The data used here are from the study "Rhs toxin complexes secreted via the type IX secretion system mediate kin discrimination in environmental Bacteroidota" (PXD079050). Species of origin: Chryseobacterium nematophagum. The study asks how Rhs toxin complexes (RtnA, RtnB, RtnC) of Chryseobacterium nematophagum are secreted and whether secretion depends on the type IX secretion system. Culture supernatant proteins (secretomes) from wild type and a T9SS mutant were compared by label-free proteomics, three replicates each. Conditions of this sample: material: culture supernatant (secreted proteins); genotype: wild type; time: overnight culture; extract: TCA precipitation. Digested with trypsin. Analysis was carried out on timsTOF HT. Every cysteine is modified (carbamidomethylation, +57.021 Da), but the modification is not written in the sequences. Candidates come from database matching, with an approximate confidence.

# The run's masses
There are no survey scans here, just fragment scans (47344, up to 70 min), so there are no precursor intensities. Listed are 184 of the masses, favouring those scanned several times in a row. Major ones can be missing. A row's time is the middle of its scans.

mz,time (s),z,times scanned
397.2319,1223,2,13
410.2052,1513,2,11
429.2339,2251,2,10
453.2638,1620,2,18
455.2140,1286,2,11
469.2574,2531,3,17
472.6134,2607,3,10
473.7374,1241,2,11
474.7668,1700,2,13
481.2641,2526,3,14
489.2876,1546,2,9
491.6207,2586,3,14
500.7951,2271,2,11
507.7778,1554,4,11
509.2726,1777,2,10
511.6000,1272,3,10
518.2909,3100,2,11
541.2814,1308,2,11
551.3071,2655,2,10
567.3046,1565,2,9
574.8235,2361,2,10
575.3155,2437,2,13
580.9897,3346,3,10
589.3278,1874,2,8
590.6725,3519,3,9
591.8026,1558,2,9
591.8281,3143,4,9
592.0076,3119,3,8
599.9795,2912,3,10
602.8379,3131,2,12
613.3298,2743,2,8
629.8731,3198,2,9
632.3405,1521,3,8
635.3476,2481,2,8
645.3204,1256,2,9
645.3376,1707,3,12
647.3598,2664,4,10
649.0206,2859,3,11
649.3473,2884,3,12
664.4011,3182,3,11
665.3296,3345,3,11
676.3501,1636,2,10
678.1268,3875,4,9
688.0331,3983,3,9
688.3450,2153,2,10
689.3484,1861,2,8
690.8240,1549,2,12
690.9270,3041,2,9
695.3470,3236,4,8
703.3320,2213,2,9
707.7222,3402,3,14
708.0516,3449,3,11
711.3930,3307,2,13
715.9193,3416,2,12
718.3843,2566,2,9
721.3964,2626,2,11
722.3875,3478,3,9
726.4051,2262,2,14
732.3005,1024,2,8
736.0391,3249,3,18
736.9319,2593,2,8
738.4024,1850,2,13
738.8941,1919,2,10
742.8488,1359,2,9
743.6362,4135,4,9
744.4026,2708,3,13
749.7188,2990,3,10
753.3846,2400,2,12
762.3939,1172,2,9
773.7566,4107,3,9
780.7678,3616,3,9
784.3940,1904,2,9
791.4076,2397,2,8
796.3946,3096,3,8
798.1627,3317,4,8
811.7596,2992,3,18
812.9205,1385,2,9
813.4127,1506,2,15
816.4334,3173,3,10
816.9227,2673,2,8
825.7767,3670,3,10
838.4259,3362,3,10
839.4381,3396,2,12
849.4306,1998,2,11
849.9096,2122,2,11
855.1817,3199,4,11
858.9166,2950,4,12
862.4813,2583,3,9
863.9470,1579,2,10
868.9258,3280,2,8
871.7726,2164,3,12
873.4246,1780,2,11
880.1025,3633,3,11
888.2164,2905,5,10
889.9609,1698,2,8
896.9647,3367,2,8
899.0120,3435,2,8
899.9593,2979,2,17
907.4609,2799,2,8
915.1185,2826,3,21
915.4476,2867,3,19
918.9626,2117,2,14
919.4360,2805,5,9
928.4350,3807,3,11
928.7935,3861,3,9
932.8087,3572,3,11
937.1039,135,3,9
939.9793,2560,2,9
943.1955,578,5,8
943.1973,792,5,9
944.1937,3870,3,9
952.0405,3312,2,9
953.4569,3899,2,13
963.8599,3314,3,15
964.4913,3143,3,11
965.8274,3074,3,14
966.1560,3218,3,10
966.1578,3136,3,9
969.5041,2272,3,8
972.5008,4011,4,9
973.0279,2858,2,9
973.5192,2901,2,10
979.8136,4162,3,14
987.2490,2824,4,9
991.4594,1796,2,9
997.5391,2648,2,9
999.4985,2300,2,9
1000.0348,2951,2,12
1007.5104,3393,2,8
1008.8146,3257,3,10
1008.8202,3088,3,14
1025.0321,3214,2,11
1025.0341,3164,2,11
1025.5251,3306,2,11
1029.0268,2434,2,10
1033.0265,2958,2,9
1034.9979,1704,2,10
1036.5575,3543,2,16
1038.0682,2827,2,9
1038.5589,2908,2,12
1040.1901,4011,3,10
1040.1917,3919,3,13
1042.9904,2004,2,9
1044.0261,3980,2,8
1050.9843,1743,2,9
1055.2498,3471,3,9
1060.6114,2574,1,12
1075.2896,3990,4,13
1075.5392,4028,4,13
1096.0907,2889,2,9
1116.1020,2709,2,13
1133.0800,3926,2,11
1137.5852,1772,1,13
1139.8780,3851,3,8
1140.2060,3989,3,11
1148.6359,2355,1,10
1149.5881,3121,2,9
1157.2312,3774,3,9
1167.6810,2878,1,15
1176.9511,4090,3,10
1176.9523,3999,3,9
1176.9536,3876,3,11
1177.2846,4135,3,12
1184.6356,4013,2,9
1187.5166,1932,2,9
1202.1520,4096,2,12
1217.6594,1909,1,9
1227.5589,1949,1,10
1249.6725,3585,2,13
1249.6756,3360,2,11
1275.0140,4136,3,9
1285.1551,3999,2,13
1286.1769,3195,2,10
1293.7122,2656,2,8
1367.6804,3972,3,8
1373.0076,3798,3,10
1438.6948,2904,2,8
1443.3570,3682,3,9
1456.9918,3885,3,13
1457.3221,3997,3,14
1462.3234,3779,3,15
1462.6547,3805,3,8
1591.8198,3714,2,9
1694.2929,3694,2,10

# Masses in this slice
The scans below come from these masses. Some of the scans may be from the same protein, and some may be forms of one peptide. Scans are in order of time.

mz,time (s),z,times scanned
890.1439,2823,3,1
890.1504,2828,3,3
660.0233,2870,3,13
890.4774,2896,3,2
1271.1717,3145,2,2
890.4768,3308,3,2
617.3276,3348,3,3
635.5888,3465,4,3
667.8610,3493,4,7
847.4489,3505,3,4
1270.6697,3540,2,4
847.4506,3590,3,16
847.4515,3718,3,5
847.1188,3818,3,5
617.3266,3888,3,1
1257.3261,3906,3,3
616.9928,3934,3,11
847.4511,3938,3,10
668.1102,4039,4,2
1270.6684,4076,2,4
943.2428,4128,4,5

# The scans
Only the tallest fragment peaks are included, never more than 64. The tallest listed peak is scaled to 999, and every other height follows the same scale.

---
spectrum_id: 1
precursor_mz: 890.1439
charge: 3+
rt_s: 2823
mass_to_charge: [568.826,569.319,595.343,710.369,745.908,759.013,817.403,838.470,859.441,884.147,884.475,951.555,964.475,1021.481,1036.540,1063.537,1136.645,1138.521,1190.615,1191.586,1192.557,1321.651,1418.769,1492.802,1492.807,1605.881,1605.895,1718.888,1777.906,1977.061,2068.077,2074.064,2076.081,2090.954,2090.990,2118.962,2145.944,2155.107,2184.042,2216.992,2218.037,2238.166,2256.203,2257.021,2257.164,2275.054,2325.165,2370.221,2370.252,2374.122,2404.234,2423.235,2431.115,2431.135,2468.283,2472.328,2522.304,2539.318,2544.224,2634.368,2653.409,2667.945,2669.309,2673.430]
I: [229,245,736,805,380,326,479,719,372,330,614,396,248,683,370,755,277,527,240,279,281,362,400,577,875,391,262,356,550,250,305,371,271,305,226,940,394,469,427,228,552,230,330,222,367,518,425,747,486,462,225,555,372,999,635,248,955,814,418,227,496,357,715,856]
Proposed sequence: KAVNTSTDFVIQLDNAIKN[+0.9840]SYVVK [high]
Annotated peaks:
m/z 595.343: y5
m/z 710.369: y6
m/z 838.470: y7
m/z 951.555: y8
m/z 1136.645: y10
m/z 568.826: y10^2
m/z 1492.802: y13
m/z 1605.881: y14
m/z 2068.077: y18
m/z 2155.107: y19
m/z 2256.203: y20
m/z 2370.221: y21
m/z 817.403: b8
m/z 964.475: b9
m/z 1063.537: b10
m/z 859.441: b16^2
m/z 2074.064: b19
m/z 2423.235: b22
m/z 2522.304: b23
m/z 2238.166: y20-18
m/z 884.147: p-18^3
m/z 884.475: p-17^3

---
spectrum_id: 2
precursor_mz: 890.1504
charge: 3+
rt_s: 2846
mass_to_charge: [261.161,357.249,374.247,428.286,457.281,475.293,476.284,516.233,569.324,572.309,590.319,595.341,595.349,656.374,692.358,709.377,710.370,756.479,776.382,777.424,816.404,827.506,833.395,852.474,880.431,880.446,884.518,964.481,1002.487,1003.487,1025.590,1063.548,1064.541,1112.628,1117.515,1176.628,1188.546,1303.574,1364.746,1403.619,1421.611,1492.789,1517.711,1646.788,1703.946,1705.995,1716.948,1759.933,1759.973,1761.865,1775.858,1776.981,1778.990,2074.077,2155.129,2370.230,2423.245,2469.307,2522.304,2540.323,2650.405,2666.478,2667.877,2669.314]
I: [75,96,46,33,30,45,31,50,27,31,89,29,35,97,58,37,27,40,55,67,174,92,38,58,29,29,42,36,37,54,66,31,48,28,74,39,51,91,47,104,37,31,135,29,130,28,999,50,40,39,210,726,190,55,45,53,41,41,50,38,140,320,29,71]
Same precursor as scan 1 and at about the same time. The peaks in common include that scan's b19, b22, b23, y5, y6, y13, y19 and y21.
Proposed sequence: KAVNTSTDFVIQLDNAIKN[+0.9840]SYVVK [fairly high]
Annotated peaks:
m/z 595.349: y5
m/z 710.370: y6
m/z 476.284: y8^2
m/z 1364.746: y12
m/z 1492.789: y13
m/z 2155.129: y19
m/z 2370.230: y21
m/z 2469.307: y22
m/z 2540.323: y23
m/z 964.481: b9
m/z 1063.548: b10
m/z 1176.628: b11
m/z 709.377: b13^2
m/z 2074.077: b19
m/z 2423.245: b22
m/z 2522.304: b23
m/z 692.358: y6-18

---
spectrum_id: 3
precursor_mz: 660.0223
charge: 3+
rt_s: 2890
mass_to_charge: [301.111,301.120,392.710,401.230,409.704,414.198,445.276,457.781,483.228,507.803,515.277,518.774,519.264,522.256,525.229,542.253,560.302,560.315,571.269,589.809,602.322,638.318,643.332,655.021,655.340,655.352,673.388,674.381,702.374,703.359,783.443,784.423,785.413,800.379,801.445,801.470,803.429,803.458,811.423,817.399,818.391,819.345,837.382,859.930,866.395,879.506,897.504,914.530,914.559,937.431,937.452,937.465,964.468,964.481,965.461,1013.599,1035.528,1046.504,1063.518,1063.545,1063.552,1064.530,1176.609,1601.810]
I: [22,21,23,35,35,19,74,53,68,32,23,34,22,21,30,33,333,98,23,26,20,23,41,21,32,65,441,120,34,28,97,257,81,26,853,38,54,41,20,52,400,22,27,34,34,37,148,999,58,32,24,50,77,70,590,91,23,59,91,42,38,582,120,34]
Proposed sequence: KAVN[+0.9840]TSTDFVIQLDNAIK [fairly high]
Annotated peaks:
m/z 445.276: y4
m/z 560.302: y5
m/z 673.388: y6
m/z 801.445: y7
m/z 401.230: y7^2
m/z 914.530: y8
m/z 1013.599: y9
m/z 515.277: b5
m/z 602.322: b6
m/z 703.359: b7
m/z 818.391: b8
m/z 409.704: b8^2
m/z 965.461: b9
m/z 483.228: b9^2
m/z 1064.530: b10
m/z 859.930: b16^2
m/z 783.443: y7-18
m/z 784.423: y7-17
m/z 392.710: y7-17^2
m/z 897.504: y8-17
m/z 800.379: b8-18
m/z 1046.504: b10-18
m/z 937.465: a9
m/z 414.198: int LDNA

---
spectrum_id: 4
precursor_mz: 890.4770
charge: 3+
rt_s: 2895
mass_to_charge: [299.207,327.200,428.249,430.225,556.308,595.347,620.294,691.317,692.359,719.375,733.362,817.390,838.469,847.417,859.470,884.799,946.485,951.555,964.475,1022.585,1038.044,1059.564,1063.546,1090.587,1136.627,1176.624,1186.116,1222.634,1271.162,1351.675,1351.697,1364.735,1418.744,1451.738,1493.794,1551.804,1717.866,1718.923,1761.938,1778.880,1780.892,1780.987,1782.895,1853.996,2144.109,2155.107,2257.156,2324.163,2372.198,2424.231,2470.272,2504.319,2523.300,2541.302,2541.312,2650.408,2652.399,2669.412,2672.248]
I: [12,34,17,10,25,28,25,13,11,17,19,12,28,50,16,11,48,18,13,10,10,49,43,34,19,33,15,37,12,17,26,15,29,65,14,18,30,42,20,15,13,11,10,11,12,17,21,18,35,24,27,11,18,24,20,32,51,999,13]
Compared with scan 2, this peptide measures about 0.98 Da heavier. The peaks in common include that scan's b9, b10, b11, y5 and y12. Shifted by that mass: that scan's b22 to 2424.231, b23 to 2523.300, y13 to 1493.794, y22 to 2470.272, y23 to 2541.312.
Proposed sequence: KAVNTSTDFVIQ[+0.9840]LDNAIKN[+0.9840]SYVVK [high]
Annotated peaks:
m/z 595.347: y5
m/z 838.469: y7
m/z 951.555: y8
m/z 1022.585: y9
m/z 1136.627: y10
m/z 1364.735: y12
m/z 1493.794: y13
m/z 2257.156: y20
m/z 1186.116: y21^2
m/z 2470.272: y22
m/z 2541.312: y23
m/z 1271.162: y23^2
m/z 299.207: b3
m/z 964.475: b9
m/z 1063.546: b10
m/z 1176.624: b11
m/z 1418.744: b13
m/z 1038.044: b19^2
m/z 2424.231: b22
m/z 2523.300: b23
m/z 692.359: y6-18
m/z 2144.109: b20-18
m/z 884.799: p-17^3
m/z 2669.412: p

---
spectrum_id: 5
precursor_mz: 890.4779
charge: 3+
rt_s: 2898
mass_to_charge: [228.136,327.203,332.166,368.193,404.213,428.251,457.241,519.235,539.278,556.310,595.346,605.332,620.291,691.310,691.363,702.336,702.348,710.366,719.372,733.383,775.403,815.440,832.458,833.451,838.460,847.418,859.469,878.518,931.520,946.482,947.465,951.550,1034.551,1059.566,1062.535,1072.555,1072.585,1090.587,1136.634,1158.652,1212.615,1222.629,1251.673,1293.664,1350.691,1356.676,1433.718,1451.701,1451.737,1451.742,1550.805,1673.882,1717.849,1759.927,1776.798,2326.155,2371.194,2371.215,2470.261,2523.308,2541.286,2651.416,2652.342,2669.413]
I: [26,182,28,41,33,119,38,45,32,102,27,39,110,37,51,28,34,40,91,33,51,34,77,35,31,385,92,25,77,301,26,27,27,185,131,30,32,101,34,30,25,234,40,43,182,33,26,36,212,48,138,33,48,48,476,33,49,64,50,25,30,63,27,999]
Proposed sequence: KAVN[+0.9840]TSTDFVIQLDNAIKN[+0.9840]SYVVK [low]; or KAVNTSTDFVIQLDNAIKN[+0.9840]SYVVK as its M+1 isotope [very low]; or KAVNTSTDFVIQ[+0.9840]LDNAIKN[+0.9840]SYVVK [very low]
Annotated peaks (best match):
m/z 595.346: y5
m/z 710.366: y6
m/z 838.460: y7
m/z 951.550: y8
m/z 1136.634: y10
m/z 1251.673: y11
m/z 1034.551: y18^2
m/z 2371.194: y21
m/z 2470.261: y22
m/z 2541.286: y23
m/z 1212.615: b22^2
m/z 2523.308: b23
m/z 947.465: b9-18
m/z 1072.555: b20-18^2
m/z 2669.413: p

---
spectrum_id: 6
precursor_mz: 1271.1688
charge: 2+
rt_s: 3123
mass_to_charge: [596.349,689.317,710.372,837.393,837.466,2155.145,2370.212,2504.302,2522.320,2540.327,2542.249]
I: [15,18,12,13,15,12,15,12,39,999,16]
Proposed sequence: AVNTSTDFVIQLDNAIKN[+0.9840]SYVVK as its M+1 isotope [low]
Annotated peaks:
m/z 710.372: y6
m/z 2155.145: y19
m/z 2370.212: y21
m/z 689.317: b7
m/z 2540.327: p

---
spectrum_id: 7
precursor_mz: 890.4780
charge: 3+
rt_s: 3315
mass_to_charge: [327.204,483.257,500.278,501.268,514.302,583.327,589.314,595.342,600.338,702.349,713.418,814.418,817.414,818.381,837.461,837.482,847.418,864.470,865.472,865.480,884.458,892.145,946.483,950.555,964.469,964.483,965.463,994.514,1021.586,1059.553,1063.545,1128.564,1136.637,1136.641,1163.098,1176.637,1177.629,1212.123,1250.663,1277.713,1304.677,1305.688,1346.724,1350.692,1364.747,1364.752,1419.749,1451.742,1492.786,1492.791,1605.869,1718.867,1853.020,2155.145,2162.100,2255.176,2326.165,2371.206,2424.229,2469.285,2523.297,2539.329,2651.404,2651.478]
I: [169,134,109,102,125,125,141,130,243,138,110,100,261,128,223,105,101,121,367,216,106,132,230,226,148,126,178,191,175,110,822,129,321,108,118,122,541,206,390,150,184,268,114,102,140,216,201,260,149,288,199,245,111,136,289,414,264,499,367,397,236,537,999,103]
Proposed sequence: KAVNTSTDFVIQLDN[+0.9840]AIKNSYVVK as its M+1 isotope [fairly high]
Annotated peaks:
m/z 595.342: y5
m/z 837.482: y7
m/z 950.555: y8
m/z 1021.586: y9
m/z 1136.637: y10
m/z 1364.747: y12
m/z 1492.791: y13
m/z 1605.869: y14
m/z 2155.145: y19
m/z 2469.285: y22
m/z 514.302: b5
m/z 817.414: b8
m/z 964.469: b9
m/z 1063.545: b10
m/z 1176.637: b11
m/z 1304.677: b12
m/z 1718.867: b16
m/z 1212.123: b22^2
m/z 1346.724: y12-18
m/z 2523.297: y23-17
m/z 583.327: b6-18
m/z 884.458: p-17^3
m/z 1305.688: b12 iso1

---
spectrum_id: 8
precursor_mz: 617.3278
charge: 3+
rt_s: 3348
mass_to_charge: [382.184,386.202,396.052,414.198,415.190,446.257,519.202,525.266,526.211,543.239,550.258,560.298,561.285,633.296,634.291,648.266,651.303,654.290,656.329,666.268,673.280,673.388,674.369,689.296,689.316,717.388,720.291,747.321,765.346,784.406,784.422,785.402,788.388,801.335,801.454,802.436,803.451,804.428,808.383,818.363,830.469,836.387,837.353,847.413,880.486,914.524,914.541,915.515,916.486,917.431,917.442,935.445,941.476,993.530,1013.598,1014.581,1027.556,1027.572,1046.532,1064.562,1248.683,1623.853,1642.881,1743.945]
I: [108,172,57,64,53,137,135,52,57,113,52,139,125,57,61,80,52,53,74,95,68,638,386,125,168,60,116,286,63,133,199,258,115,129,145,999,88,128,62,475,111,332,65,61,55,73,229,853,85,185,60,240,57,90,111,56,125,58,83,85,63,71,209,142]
Proposed sequence: AVNTSTDFVIQLDN[+0.9840]AIK [fairly high]
Annotated peaks:
m/z 446.257: y4
m/z 561.285: y5
m/z 674.369: y6
m/z 802.436: y7
m/z 915.515: y8
m/z 1014.581: y9
m/z 386.202: b4
m/z 689.316: b7
m/z 836.387: b8
m/z 935.445: b9
m/z 784.422: y7-18
m/z 785.402: y7-17
m/z 818.363: b8-18
m/z 917.431: b9-18
m/z 808.383: a8

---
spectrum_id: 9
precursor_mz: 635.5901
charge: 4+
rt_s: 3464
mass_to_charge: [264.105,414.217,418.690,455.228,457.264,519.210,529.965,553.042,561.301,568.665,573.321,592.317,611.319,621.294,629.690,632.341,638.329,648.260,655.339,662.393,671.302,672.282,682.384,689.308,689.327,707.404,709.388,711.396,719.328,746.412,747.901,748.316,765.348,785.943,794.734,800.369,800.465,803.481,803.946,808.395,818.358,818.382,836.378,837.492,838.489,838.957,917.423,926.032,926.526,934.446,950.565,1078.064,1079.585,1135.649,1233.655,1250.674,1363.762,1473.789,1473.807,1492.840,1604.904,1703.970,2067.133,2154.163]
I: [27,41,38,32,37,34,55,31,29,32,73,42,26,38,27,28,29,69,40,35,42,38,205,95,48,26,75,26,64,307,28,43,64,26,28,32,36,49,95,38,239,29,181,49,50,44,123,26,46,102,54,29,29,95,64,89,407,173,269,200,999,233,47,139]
Against scan 8, the neutral mass is about 689.37 Da heavier. Recurring here: that scan's b7 and b8. Shifted by that mass: that scan's y4 to 1135.649 (y10 here), y5 to 1250.674 (y11 here), y6 to 1363.762 (y12 here), y8 to 1604.904 (y14 here), y9 to 1703.970 (y15 here).
Proposed sequence: AVNTSTDFVIQLDNAIKNSYVVK [high]
Annotated peaks:
m/z 709.388: y6
m/z 837.492: y7
m/z 950.565: y8
m/z 1135.649: y10
m/z 1250.674: y11
m/z 1363.762: y12
m/z 682.384: y12^2
m/z 746.412: y13^2
m/z 1604.904: y14
m/z 1703.970: y15
m/z 568.665: y15^3
m/z 926.032: y16^2
m/z 2067.133: y18
m/z 2154.163: y19
m/z 689.308: b7
m/z 836.378: b8
m/z 1233.655: y11-17
m/z 1473.807: y13-18
m/z 455.228: b5-18
m/z 671.302: b7-18
m/z 672.282: b7-17
m/z 818.358: b8-18
m/z 917.423: b9-18
m/z 838.489: y7 iso1
m/z 926.526: y16^2 iso1

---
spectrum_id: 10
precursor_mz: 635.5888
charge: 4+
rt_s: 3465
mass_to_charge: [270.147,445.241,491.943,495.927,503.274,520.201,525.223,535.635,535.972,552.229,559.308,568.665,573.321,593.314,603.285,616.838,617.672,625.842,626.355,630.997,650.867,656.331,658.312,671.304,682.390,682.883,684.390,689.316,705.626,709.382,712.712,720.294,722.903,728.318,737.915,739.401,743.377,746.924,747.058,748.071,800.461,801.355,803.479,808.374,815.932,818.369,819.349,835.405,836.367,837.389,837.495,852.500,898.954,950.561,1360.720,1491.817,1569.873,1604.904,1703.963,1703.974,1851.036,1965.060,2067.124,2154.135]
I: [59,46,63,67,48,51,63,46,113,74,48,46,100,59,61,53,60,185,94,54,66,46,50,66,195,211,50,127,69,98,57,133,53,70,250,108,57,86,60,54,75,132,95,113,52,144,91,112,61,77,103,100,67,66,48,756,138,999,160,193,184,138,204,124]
The same precursor as scan 9 and at about the same time. Recurring here: scan 9's y7, y8, y12^2, y14, y15, y15^3, y18 and y19.
Proposed sequence: AVNTSTDFVIQLDNAIKNSYVVK [high]
Annotated peaks:
m/z 709.382: y6
m/z 837.495: y7
m/z 950.561: y8
m/z 625.842: y11^2
m/z 682.390: y12^2
m/z 1491.817: y13
m/z 1604.904: y14
m/z 535.635: y14^3
m/z 1703.974: y15
m/z 852.500: y15^2
m/z 568.665: y15^3
m/z 1851.036: y16
m/z 617.672: y16^3
m/z 2067.124: y18
m/z 2154.135: y19
m/z 689.316: b7
m/z 836.367: b8
m/z 616.838: y11-18^2
m/z 671.304: b7-18
m/z 818.369: b8-18
m/z 819.349: b8-17

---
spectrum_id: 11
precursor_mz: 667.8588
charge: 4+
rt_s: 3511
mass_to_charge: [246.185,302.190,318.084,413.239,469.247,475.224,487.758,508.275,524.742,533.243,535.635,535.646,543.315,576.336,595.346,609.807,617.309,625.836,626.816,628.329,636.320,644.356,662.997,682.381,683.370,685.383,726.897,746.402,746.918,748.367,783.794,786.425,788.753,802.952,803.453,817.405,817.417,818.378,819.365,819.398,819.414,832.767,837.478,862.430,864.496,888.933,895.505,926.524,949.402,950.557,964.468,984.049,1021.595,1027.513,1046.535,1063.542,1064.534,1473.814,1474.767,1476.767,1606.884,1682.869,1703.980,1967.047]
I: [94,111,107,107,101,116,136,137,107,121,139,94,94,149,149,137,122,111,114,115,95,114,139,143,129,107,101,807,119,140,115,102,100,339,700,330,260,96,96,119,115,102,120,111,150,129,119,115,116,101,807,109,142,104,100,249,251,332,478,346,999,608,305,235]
Proposed sequence: KAVNTSTDFVIQLDNAIKNSYVVK as its M+1 isotope [medium]; or KAVNTSTDFVIQ[+0.9840]LDNAIKNSYVVK [very low]
Annotated peaks (best match):
m/z 246.185: y2
m/z 595.346: y5
m/z 837.478: y7
m/z 950.557: y8
m/z 1021.595: y9
m/z 625.836: y11^2
m/z 682.381: y12^2
m/z 746.402: y13^2
m/z 802.952: y14^2
m/z 535.635: y14^3
m/z 1703.980: y15
m/z 817.405: b8
m/z 964.468: b9
m/z 1063.542: b10
m/z 1473.814: y13-18
m/z 1474.767: y13-17
m/z 1046.535: b10-17
m/z 803.453: y14^2 iso1

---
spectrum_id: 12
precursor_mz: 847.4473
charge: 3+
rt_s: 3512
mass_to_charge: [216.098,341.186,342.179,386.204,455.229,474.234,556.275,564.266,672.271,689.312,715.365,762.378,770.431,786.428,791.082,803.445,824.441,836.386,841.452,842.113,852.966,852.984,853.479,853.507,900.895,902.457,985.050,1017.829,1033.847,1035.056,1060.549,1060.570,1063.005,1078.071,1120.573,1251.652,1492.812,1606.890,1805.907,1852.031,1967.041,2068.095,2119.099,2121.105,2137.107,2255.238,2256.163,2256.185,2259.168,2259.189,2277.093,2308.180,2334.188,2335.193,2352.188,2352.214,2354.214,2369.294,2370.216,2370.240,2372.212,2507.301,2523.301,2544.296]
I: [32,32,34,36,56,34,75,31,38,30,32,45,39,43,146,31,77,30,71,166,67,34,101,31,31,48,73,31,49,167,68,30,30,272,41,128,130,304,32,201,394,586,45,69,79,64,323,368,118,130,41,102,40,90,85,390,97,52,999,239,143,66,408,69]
Proposed sequence: AVNTSTDFVIQLDN[+0.9840]AIKNSYVVK [very low]; or AVNTSTDFVIQLDNAIKN[+0.9840]SYVVK [very low]
Annotated peaks (best match):
m/z 1251.652: y11
m/z 1492.812: y13
m/z 803.445: y14^2
m/z 852.984: y15^2
m/z 1852.031: y16
m/z 1967.041: y17
m/z 2068.095: y18
m/z 1078.071: y19^2
m/z 2256.185: y20
m/z 2370.216: y21
m/z 386.204: b4
m/z 689.312: b7
m/z 836.386: b8
m/z 2137.107: y19-18
m/z 2352.214: y21-18
m/z 455.229: b5-18
m/z 556.275: b6-18
m/z 672.271: b7-17
m/z 841.452: p-18^3
m/z 216.098: int NT

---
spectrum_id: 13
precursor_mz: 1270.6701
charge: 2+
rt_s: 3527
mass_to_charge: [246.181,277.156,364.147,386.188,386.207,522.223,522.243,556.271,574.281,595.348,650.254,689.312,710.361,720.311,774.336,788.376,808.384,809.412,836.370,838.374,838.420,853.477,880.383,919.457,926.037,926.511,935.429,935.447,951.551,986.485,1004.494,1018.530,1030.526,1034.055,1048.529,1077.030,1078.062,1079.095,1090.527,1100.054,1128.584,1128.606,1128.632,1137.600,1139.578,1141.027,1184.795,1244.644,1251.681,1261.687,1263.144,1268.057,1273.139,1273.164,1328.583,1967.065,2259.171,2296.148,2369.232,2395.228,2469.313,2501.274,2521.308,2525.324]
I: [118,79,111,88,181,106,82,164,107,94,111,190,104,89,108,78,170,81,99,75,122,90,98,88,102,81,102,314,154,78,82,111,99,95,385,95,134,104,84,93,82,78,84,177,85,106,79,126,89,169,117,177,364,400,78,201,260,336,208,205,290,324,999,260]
Against scan 9, the neutral mass is about 0.99 Da heavier. Recurring here: that scan's b7 and b8. Shifted by that mass, divided by the ion's charge: scan 9's y8 to 951.551, y11 to 1251.681, y16^2 to 926.511.
Proposed sequence: AVNTSTDFVIQLDNAIKN[+0.9840]SYVVK [high]
Annotated peaks:
m/z 246.181: y2
m/z 595.348: y5
m/z 710.361: y6
m/z 951.551: y8
m/z 1251.681: y11
m/z 926.511: y16^2
m/z 1967.065: y17
m/z 1078.062: y19^2
m/z 1128.584: y20^2
m/z 2469.313: y22
m/z 386.207: b4
m/z 574.281: b6
m/z 689.312: b7
m/z 836.370: b8
m/z 935.447: b9
m/z 1048.529: b10
m/z 556.271: b6-18
m/z 1030.526: b10-18
m/z 1139.578: b21-17^2
m/z 808.384: a8
m/z 364.147: int TDF

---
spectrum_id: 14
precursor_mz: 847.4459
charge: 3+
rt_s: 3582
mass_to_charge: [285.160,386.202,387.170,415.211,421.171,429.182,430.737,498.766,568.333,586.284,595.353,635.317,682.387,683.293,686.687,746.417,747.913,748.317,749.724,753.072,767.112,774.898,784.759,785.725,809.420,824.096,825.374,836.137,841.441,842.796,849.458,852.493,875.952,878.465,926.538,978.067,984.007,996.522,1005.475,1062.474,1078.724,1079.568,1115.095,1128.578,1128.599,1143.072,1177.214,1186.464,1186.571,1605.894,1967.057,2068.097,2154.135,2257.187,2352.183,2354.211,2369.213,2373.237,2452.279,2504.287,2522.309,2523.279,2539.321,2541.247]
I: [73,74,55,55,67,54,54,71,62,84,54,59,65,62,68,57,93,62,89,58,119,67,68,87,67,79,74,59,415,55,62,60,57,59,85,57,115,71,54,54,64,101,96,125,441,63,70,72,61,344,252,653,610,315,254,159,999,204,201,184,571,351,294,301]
The same neutral mass as scan 13, in a different charge state. A modification may sit on another residue here, which would move the fragments between the two sites. The peaks in common include that scan's b4, y5, y17 and y20^2.
Proposed sequence: AVNTSTDFVIQ[+0.9840]LDNAIKNSYVVK [low]
Annotated peaks:
m/z 595.353: y5
m/z 568.333: y10^2
m/z 682.387: y12^2
m/z 1605.894: y14
m/z 926.538: y16^2
m/z 1967.057: y17
m/z 2068.097: y18
m/z 1128.599: y20^2
m/z 285.160: b3
m/z 386.202: b4
m/z 2352.183: y21-18
m/z 2452.279: y22-17
m/z 841.441: p-18^3

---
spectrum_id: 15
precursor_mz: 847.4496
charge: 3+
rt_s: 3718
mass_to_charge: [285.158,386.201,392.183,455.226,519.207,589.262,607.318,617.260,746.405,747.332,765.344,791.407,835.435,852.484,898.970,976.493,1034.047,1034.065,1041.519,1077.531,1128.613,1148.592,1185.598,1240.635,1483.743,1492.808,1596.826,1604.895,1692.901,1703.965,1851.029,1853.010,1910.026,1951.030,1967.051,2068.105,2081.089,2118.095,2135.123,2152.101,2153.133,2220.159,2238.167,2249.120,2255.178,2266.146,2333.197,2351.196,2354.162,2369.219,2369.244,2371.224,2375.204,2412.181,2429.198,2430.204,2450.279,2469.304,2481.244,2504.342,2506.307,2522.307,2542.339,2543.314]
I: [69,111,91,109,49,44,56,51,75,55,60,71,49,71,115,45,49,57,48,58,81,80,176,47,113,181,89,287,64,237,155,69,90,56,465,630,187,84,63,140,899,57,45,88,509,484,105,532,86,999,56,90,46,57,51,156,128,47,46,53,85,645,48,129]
Proposed sequence: AVNTSTDFVIQLDNAIKNSYVVK as its M+1 isotope [low]
Annotated peaks:
m/z 746.405: y13^2
m/z 1604.895: y14
m/z 1703.965: y15
m/z 852.484: y15^2
m/z 1851.029: y16
m/z 1034.065: y18^2
m/z 2255.178: y20
m/z 2369.244: y21
m/z 285.158: b3
m/z 386.201: b4
m/z 2238.167: y20-17
m/z 2351.196: y21-18
m/z 2450.279: y22-18
m/z 455.226: b5-18
m/z 2375.204: b22-18

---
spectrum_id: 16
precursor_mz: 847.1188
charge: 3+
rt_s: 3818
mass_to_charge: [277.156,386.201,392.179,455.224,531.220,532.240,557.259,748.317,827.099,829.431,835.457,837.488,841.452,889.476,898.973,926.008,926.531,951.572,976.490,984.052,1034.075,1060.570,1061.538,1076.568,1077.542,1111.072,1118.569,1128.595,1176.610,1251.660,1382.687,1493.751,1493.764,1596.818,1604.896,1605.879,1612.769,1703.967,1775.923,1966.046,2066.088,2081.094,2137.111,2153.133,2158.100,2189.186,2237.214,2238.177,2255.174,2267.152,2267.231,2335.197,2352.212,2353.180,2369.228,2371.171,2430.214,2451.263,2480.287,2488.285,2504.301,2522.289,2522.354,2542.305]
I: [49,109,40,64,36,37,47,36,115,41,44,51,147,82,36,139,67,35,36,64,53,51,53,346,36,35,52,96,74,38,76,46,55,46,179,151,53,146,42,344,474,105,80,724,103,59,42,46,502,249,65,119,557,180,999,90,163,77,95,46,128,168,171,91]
The same neutral mass as scan 9, in a different charge state, but 6 min later. Recurring here: scan 9's y7, y14 and y15.
Proposed sequence: AVNTSTDFVIQLDNAIKNSYVVK [fairly high]
Annotated peaks:
m/z 837.488: y7
m/z 1604.896: y14
m/z 1703.967: y15
m/z 926.008: y16^2
m/z 1966.046: y17
m/z 1034.075: y18^2
m/z 2255.174: y20
m/z 2369.228: y21
m/z 386.201: b4
m/z 1176.610: b11
m/z 2137.111: y19-17
m/z 2237.214: y20-18
m/z 2238.177: y20-17
m/z 2352.212: y21-17
m/z 2451.263: y22-17
m/z 455.224: b5-18
m/z 557.259: b6-17
m/z 841.452: p-17^3

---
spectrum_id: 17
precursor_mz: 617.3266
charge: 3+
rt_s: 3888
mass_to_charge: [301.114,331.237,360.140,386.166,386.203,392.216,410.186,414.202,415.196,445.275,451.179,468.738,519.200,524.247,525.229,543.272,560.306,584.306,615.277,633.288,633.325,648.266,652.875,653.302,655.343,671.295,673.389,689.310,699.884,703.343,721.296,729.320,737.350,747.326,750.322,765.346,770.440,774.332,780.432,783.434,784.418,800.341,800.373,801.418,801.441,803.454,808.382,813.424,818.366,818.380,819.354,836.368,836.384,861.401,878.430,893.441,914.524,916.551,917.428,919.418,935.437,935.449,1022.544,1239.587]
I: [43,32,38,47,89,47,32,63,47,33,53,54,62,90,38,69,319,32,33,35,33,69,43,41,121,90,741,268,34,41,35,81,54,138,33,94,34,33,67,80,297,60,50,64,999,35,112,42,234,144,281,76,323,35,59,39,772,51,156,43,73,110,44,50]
Proposed sequence: AVNTSTDFVIQLDNAIK as its M+1 isotope [fairly high]
Annotated peaks:
m/z 331.237: y3
m/z 445.275: y4
m/z 560.306: y5
m/z 673.389: y6
m/z 801.441: y7
m/z 914.524: y8
m/z 386.203: b4
m/z 689.310: b7
m/z 836.384: b8
m/z 935.449: b9
m/z 543.272: y5-17
m/z 783.434: y7-18
m/z 784.418: y7-17
m/z 392.216: y7-18^2
m/z 671.295: b7-18
m/z 818.366: b8-18
m/z 819.354: b8-17
m/z 917.428: b9-18
m/z 808.382: a8
m/z 301.114: int DNA
m/z 414.202: int LDNA
m/z 451.179: int STDF

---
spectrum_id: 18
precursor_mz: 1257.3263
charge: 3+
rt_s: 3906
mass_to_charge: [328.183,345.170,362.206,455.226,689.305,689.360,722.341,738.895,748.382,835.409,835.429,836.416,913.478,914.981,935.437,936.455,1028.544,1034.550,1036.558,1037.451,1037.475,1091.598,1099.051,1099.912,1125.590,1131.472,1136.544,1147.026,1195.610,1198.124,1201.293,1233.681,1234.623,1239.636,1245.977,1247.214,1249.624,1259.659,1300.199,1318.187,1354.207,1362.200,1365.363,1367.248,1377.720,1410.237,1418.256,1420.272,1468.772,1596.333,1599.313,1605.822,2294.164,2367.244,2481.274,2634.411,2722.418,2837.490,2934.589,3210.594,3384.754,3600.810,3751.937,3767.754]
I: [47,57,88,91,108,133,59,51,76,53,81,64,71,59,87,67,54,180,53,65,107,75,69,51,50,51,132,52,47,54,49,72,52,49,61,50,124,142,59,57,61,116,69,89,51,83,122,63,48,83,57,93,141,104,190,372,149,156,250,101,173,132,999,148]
Against scan 9, the neutral mass is about 1230.63 Da heavier. The peaks in common include scan 9's b7. Moved by the same mass: scan 9's y11 to 2481.274 (y23 here), y15 to 2934.589 (y27 here), y19 to 3384.754 (y31 here).
Proposed sequence: AVNTSTDFVIQLDNAIKNSYVVKIVSDSGETVNTK [fairly high]
Annotated peaks:
m/z 362.206: y3
m/z 748.382: y7
m/z 835.409: y8
m/z 1037.475: y10
m/z 1136.544: y11
m/z 1249.624: y12
m/z 1377.720: y13
m/z 689.360: y13^2
m/z 738.895: y14^2
m/z 913.478: y17^2
m/z 1034.550: y19^2
m/z 2481.274: y23
m/z 2722.418: y25
m/z 1418.256: y26^2
m/z 2934.589: y27
m/z 3384.754: y31
m/z 689.305: b7
m/z 935.437: b9
m/z 2294.164: b21
m/z 2634.411: b24
m/z 1367.248: b25^2
m/z 455.226: b5-18

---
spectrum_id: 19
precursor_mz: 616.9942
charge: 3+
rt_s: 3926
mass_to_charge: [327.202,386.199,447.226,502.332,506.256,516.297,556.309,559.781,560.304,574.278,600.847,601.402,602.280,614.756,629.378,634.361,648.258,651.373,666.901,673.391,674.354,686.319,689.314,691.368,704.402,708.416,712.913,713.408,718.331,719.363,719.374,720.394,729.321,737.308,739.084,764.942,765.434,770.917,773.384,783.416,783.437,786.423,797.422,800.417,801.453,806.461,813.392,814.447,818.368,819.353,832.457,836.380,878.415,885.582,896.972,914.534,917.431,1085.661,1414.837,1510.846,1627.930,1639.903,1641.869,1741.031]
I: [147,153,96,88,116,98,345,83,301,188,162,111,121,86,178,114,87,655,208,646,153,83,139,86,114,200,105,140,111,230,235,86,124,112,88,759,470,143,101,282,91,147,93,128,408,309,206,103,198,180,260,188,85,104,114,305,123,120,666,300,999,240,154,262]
Relative to scan 8, the neutral mass is about 1.00 Da lighter. Shared peaks include scan 8's b4, b7 and b8. Shifted by that mass: that scan's y7 to 801.453, y8 to 914.534.
Proposed sequence: AVNTSTDFVIQLDNAIK [high]
Annotated peaks:
m/z 560.304: y5
m/z 673.391: y6
m/z 801.453: y7
m/z 914.534: y8
m/z 386.199: b4
m/z 574.278: b6
m/z 689.314: b7
m/z 836.380: b8
m/z 783.437: y7-18
m/z 818.368: b8-18
m/z 819.353: b8-17
m/z 917.431: b9-18
Probably mixed in: NLVTGAYLVNITDEAGKVVLNKK (4+, m/z 615.60): b3 327.202, b6 556.309, y5 601.402, b7 719.374, b8 832.457, y13 1414.837, y16 1741.031

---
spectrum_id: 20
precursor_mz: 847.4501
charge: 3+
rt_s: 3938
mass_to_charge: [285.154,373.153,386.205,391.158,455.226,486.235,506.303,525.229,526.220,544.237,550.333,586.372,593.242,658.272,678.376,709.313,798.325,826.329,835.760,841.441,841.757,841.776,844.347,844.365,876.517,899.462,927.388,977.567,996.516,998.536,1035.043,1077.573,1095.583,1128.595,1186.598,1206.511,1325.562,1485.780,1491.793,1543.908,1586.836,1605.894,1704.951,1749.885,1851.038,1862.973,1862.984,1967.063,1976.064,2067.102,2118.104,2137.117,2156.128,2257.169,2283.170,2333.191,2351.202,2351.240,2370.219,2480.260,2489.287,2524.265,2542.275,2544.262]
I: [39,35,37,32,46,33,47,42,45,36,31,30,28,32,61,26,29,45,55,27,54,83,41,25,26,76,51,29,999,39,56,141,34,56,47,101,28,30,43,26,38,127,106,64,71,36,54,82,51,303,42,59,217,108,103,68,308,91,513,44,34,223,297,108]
Proposed sequence: AVNTSTDFVIQ[+0.9840]LDNAIKNSYVVK [very low]; or AVNTSTDFVIQLDNAIKN[+0.9840]SYVVK [very low]; or AVNTSTDFVIQLDN[+0.9840]AIKNSYVVK [very low]
Annotated peaks (best match):
m/z 1605.894: y14
m/z 1704.951: y15
m/z 1967.063: y17
m/z 1128.595: y20^2
m/z 2370.219: y21
m/z 285.154: b3
m/z 386.205: b4
m/z 2137.117: y19-18
m/z 455.226: b5-18
m/z 841.441: p-18^3
m/z 841.776: p-17^3

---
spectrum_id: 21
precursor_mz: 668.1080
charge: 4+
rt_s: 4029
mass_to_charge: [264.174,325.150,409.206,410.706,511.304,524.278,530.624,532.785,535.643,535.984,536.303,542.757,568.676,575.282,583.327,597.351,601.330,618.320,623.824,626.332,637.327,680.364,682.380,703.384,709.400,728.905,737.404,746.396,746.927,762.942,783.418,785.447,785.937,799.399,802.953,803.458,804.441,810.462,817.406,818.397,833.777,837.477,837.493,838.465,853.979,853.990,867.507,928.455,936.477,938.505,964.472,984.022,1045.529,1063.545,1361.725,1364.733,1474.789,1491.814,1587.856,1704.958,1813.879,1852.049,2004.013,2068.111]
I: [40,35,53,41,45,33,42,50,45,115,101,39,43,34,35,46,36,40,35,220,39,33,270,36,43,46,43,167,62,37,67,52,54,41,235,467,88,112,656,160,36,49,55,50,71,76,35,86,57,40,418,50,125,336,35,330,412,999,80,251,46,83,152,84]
Proposed sequence: KAVNTSTDFVIQLDN[+0.9840]AIKNSYVVK as its M+1 isotope [fairly high]
Annotated peaks:
m/z 709.400: y6
m/z 837.477: y7
m/z 511.304: y9^2
m/z 626.332: y11^2
m/z 1364.733: y12
m/z 803.458: y14^2
m/z 1704.958: y15
m/z 1852.049: y16
m/z 984.022: y17^2
m/z 2068.111: y18
m/z 601.330: b6
m/z 817.406: b8
m/z 409.206: b8^2
m/z 964.472: b9
m/z 1063.545: b10
m/z 1474.789: y13-18
m/z 1587.856: y14-18
m/z 583.327: b6-18
m/z 799.399: b8-18
m/z 1045.529: b10-18
m/z 936.477: a9

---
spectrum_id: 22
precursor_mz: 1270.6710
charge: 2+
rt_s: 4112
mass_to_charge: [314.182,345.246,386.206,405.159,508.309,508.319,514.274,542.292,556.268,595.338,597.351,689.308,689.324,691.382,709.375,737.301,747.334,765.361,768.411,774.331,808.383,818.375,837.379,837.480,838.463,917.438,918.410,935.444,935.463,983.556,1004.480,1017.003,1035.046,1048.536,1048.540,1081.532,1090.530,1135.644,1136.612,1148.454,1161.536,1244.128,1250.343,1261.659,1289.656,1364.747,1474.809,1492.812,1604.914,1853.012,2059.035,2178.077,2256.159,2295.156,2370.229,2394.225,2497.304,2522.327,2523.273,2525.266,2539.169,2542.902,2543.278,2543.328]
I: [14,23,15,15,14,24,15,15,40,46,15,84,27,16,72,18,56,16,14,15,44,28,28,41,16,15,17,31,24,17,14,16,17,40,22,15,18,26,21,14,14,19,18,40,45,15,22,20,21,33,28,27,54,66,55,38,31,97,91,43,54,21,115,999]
The same precursor as scan 13, but 10 min later. A modification may sit on another residue here, which would move the fragments between the two sites. Recurring here: that scan's b4, b7, b9, b10 and y5.
Proposed sequence: AVNTSTDFVIQLDN[+0.9840]AIKNSYVVK [low]; or AVNTSTDFVIQ[+0.9840]LDNAIKNSYVVK [very low]
Annotated peaks (best match):
m/z 345.246: y3
m/z 508.309: y4
m/z 595.338: y5
m/z 709.375: y6
m/z 837.480: y7
m/z 1136.612: y10
m/z 1364.747: y12
m/z 1492.812: y13
m/z 2256.159: y20
m/z 2370.229: y21
m/z 386.206: b4
m/z 689.308: b7
m/z 935.444: b9
m/z 1048.536: b10
m/z 1289.656: b12
m/z 1017.003: b19^2
m/z 2295.156: b21
m/z 2394.225: b22
m/z 691.382: y6-18
m/z 1474.809: y13-18
m/z 556.268: b6-18
m/z 818.375: b8-18
m/z 917.438: b9-18
m/z 918.410: b9-17
m/z 2178.077: b20-18
m/z 1261.659: p-18^2
m/z 405.159: int TSTD

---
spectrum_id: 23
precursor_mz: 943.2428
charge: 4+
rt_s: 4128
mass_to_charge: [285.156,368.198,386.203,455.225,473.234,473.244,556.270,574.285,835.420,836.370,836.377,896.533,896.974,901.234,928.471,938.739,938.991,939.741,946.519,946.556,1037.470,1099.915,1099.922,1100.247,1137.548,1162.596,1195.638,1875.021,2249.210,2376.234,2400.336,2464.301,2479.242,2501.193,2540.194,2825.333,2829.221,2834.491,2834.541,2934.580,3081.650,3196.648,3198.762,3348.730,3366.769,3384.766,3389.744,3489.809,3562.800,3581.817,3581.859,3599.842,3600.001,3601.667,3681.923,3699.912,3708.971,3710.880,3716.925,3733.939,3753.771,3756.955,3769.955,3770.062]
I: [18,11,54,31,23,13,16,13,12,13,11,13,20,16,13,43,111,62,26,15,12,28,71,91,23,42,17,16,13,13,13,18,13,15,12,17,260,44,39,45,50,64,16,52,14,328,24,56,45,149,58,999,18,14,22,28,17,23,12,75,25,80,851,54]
Same neutral mass as scan 18, in a different charge state, but 4 min later. The peaks in common include scan 18's y8, y10, y27 and y31.
Proposed sequence: AVNTSTDFVIQLDNAIKNSYVVKIVSDSGETVNTK [fairly high]
Annotated peaks:
m/z 835.420: y8
m/z 1037.470: y10
m/z 2934.580: y27
m/z 3081.650: y28
m/z 3196.648: y29
m/z 1099.915: y30^3
m/z 3384.766: y31
m/z 1162.596: y32^3
m/z 3599.842: y33
m/z 285.156: b3
m/z 386.203: b4
m/z 473.234: b5
m/z 574.285: b6
m/z 836.377: b8
m/z 2464.301: y23-17
m/z 3366.769: y31-18
m/z 3581.817: y33-18
m/z 3681.923: y34-17
m/z 368.198: b4-18
m/z 455.225: b5-18
m/z 556.270: b6-18
m/z 2376.234: b22-17
m/z 938.739: p-18^4
m/z 938.991: p-17^4
m/z 3769.955: p
m/z 1100.247: y30^3 iso1

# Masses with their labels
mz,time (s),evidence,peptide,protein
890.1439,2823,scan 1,KAVNTSTDFVIQLDNAIKN[+0.9840]SYVVK,T9SS C-terminal target domain-containing protein (A0A3M7LCL1)
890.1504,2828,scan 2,KAVNTSTDFVIQLDNAIKN[+0.9840]SYVVK,T9SS C-terminal target domain-containing protein (A0A3M7LCL1)
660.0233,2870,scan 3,KAVN[+0.9840]TSTDFVIQLDNAIK,T9SS C-terminal target domain-containing protein (A0A3M7LCL1)
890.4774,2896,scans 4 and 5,KAVNTSTDFVIQ[+0.9840]LDNAIKN[+0.9840]SYVVK,T9SS C-terminal target domain-containing protein (A0A3M7LCL1)
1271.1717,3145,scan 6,AVNTSTDFVIQLDNAIKN[+0.9840]SYVVK as its M+1 isotope (uncertain),"T9SS C-terminal target domain-containing protein (A0A3M7LCL1), if the peptide is right"
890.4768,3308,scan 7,KAVNTSTDFVIQLDN[+0.9840]AIKNSYVVK as its M+1 isotope,T9SS C-terminal target domain-containing protein (A0A3M7LCL1)
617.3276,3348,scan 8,AVNTSTDFVIQLDN[+0.9840]AIK,T9SS C-terminal target domain-containing protein (A0A3M7LCL1)
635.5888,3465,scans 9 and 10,AVNTSTDFVIQLDNAIKNSYVVK,T9SS C-terminal target domain-containing protein (A0A3M7LCL1)
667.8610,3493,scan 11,KAVNTSTDFVIQLDNAIKNSYVVK as its M+1 isotope (uncertain),T9SS C-terminal target domain-containing protein (A0A3M7LCL1)
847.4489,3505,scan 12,AVNTSTDFVIQLDN[+0.9840]AIKNSYVVK (only a guess),"T9SS C-terminal target domain-containing protein (A0A3M7LCL1), if the peptide is right"
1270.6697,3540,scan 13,AVNTSTDFVIQLDNAIKN[+0.9840]SYVVK,T9SS C-terminal target domain-containing protein (A0A3M7LCL1)
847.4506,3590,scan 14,AVNTSTDFVIQ[+0.9840]LDNAIKNSYVVK (uncertain),"T9SS C-terminal target domain-containing protein (A0A3M7LCL1), if the peptide is right"
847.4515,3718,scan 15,AVNTSTDFVIQLDNAIKNSYVVK as its M+1 isotope (only a guess),"T9SS C-terminal target domain-containing protein (A0A3M7LCL1), if the peptide is right"
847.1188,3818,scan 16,AVNTSTDFVIQLDNAIKNSYVVK,T9SS C-terminal target domain-containing protein (A0A3M7LCL1)
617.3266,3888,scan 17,AVNTSTDFVIQLDNAIK as its M+1 isotope,T9SS C-terminal target domain-containing protein (A0A3M7LCL1)
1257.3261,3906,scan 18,AVNTSTDFVIQLDNAIKNSYVVKIVSDSGETVNTK,T9SS C-terminal target domain-containing protein (A0A3M7LCL1)
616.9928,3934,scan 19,AVNTSTDFVIQLDNAIK,T9SS C-terminal target domain-containing protein (A0A3M7LCL1)
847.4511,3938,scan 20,AVNTSTDFVIQ[+0.9840]LDNAIKNSYVVK (only a guess),"T9SS C-terminal target domain-containing protein (A0A3M7LCL1), if the peptide is right"
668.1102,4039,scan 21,KAVNTSTDFVIQLDN[+0.9840]AIKNSYVVK as its M+1 isotope,T9SS C-terminal target domain-containing protein (A0A3M7LCL1)
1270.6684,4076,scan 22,AVNTSTDFVIQLDN[+0.9840]AIKNSYVVK (uncertain),"T9SS C-terminal target domain-containing protein (A0A3M7LCL1), if the peptide is right"
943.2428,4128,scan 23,AVNTSTDFVIQLDNAIKNSYVVKIVSDSGETVNTK,T9SS C-terminal target domain-containing protein (A0A3M7LCL1)

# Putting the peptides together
- Scans 1, 2, 3, 4, 7, 8, 9, 10, 11, 13, 16, 17, 18, 19, 21 and 23: 5 peptides of T9SS C-terminal target domain-containing protein (D1632_04700, A0A3M7LCL1). These scans cover residues 615-650 of its 653 residues. Scans 5, 6, 12, 14, 15, 20 and 22 may belong here too.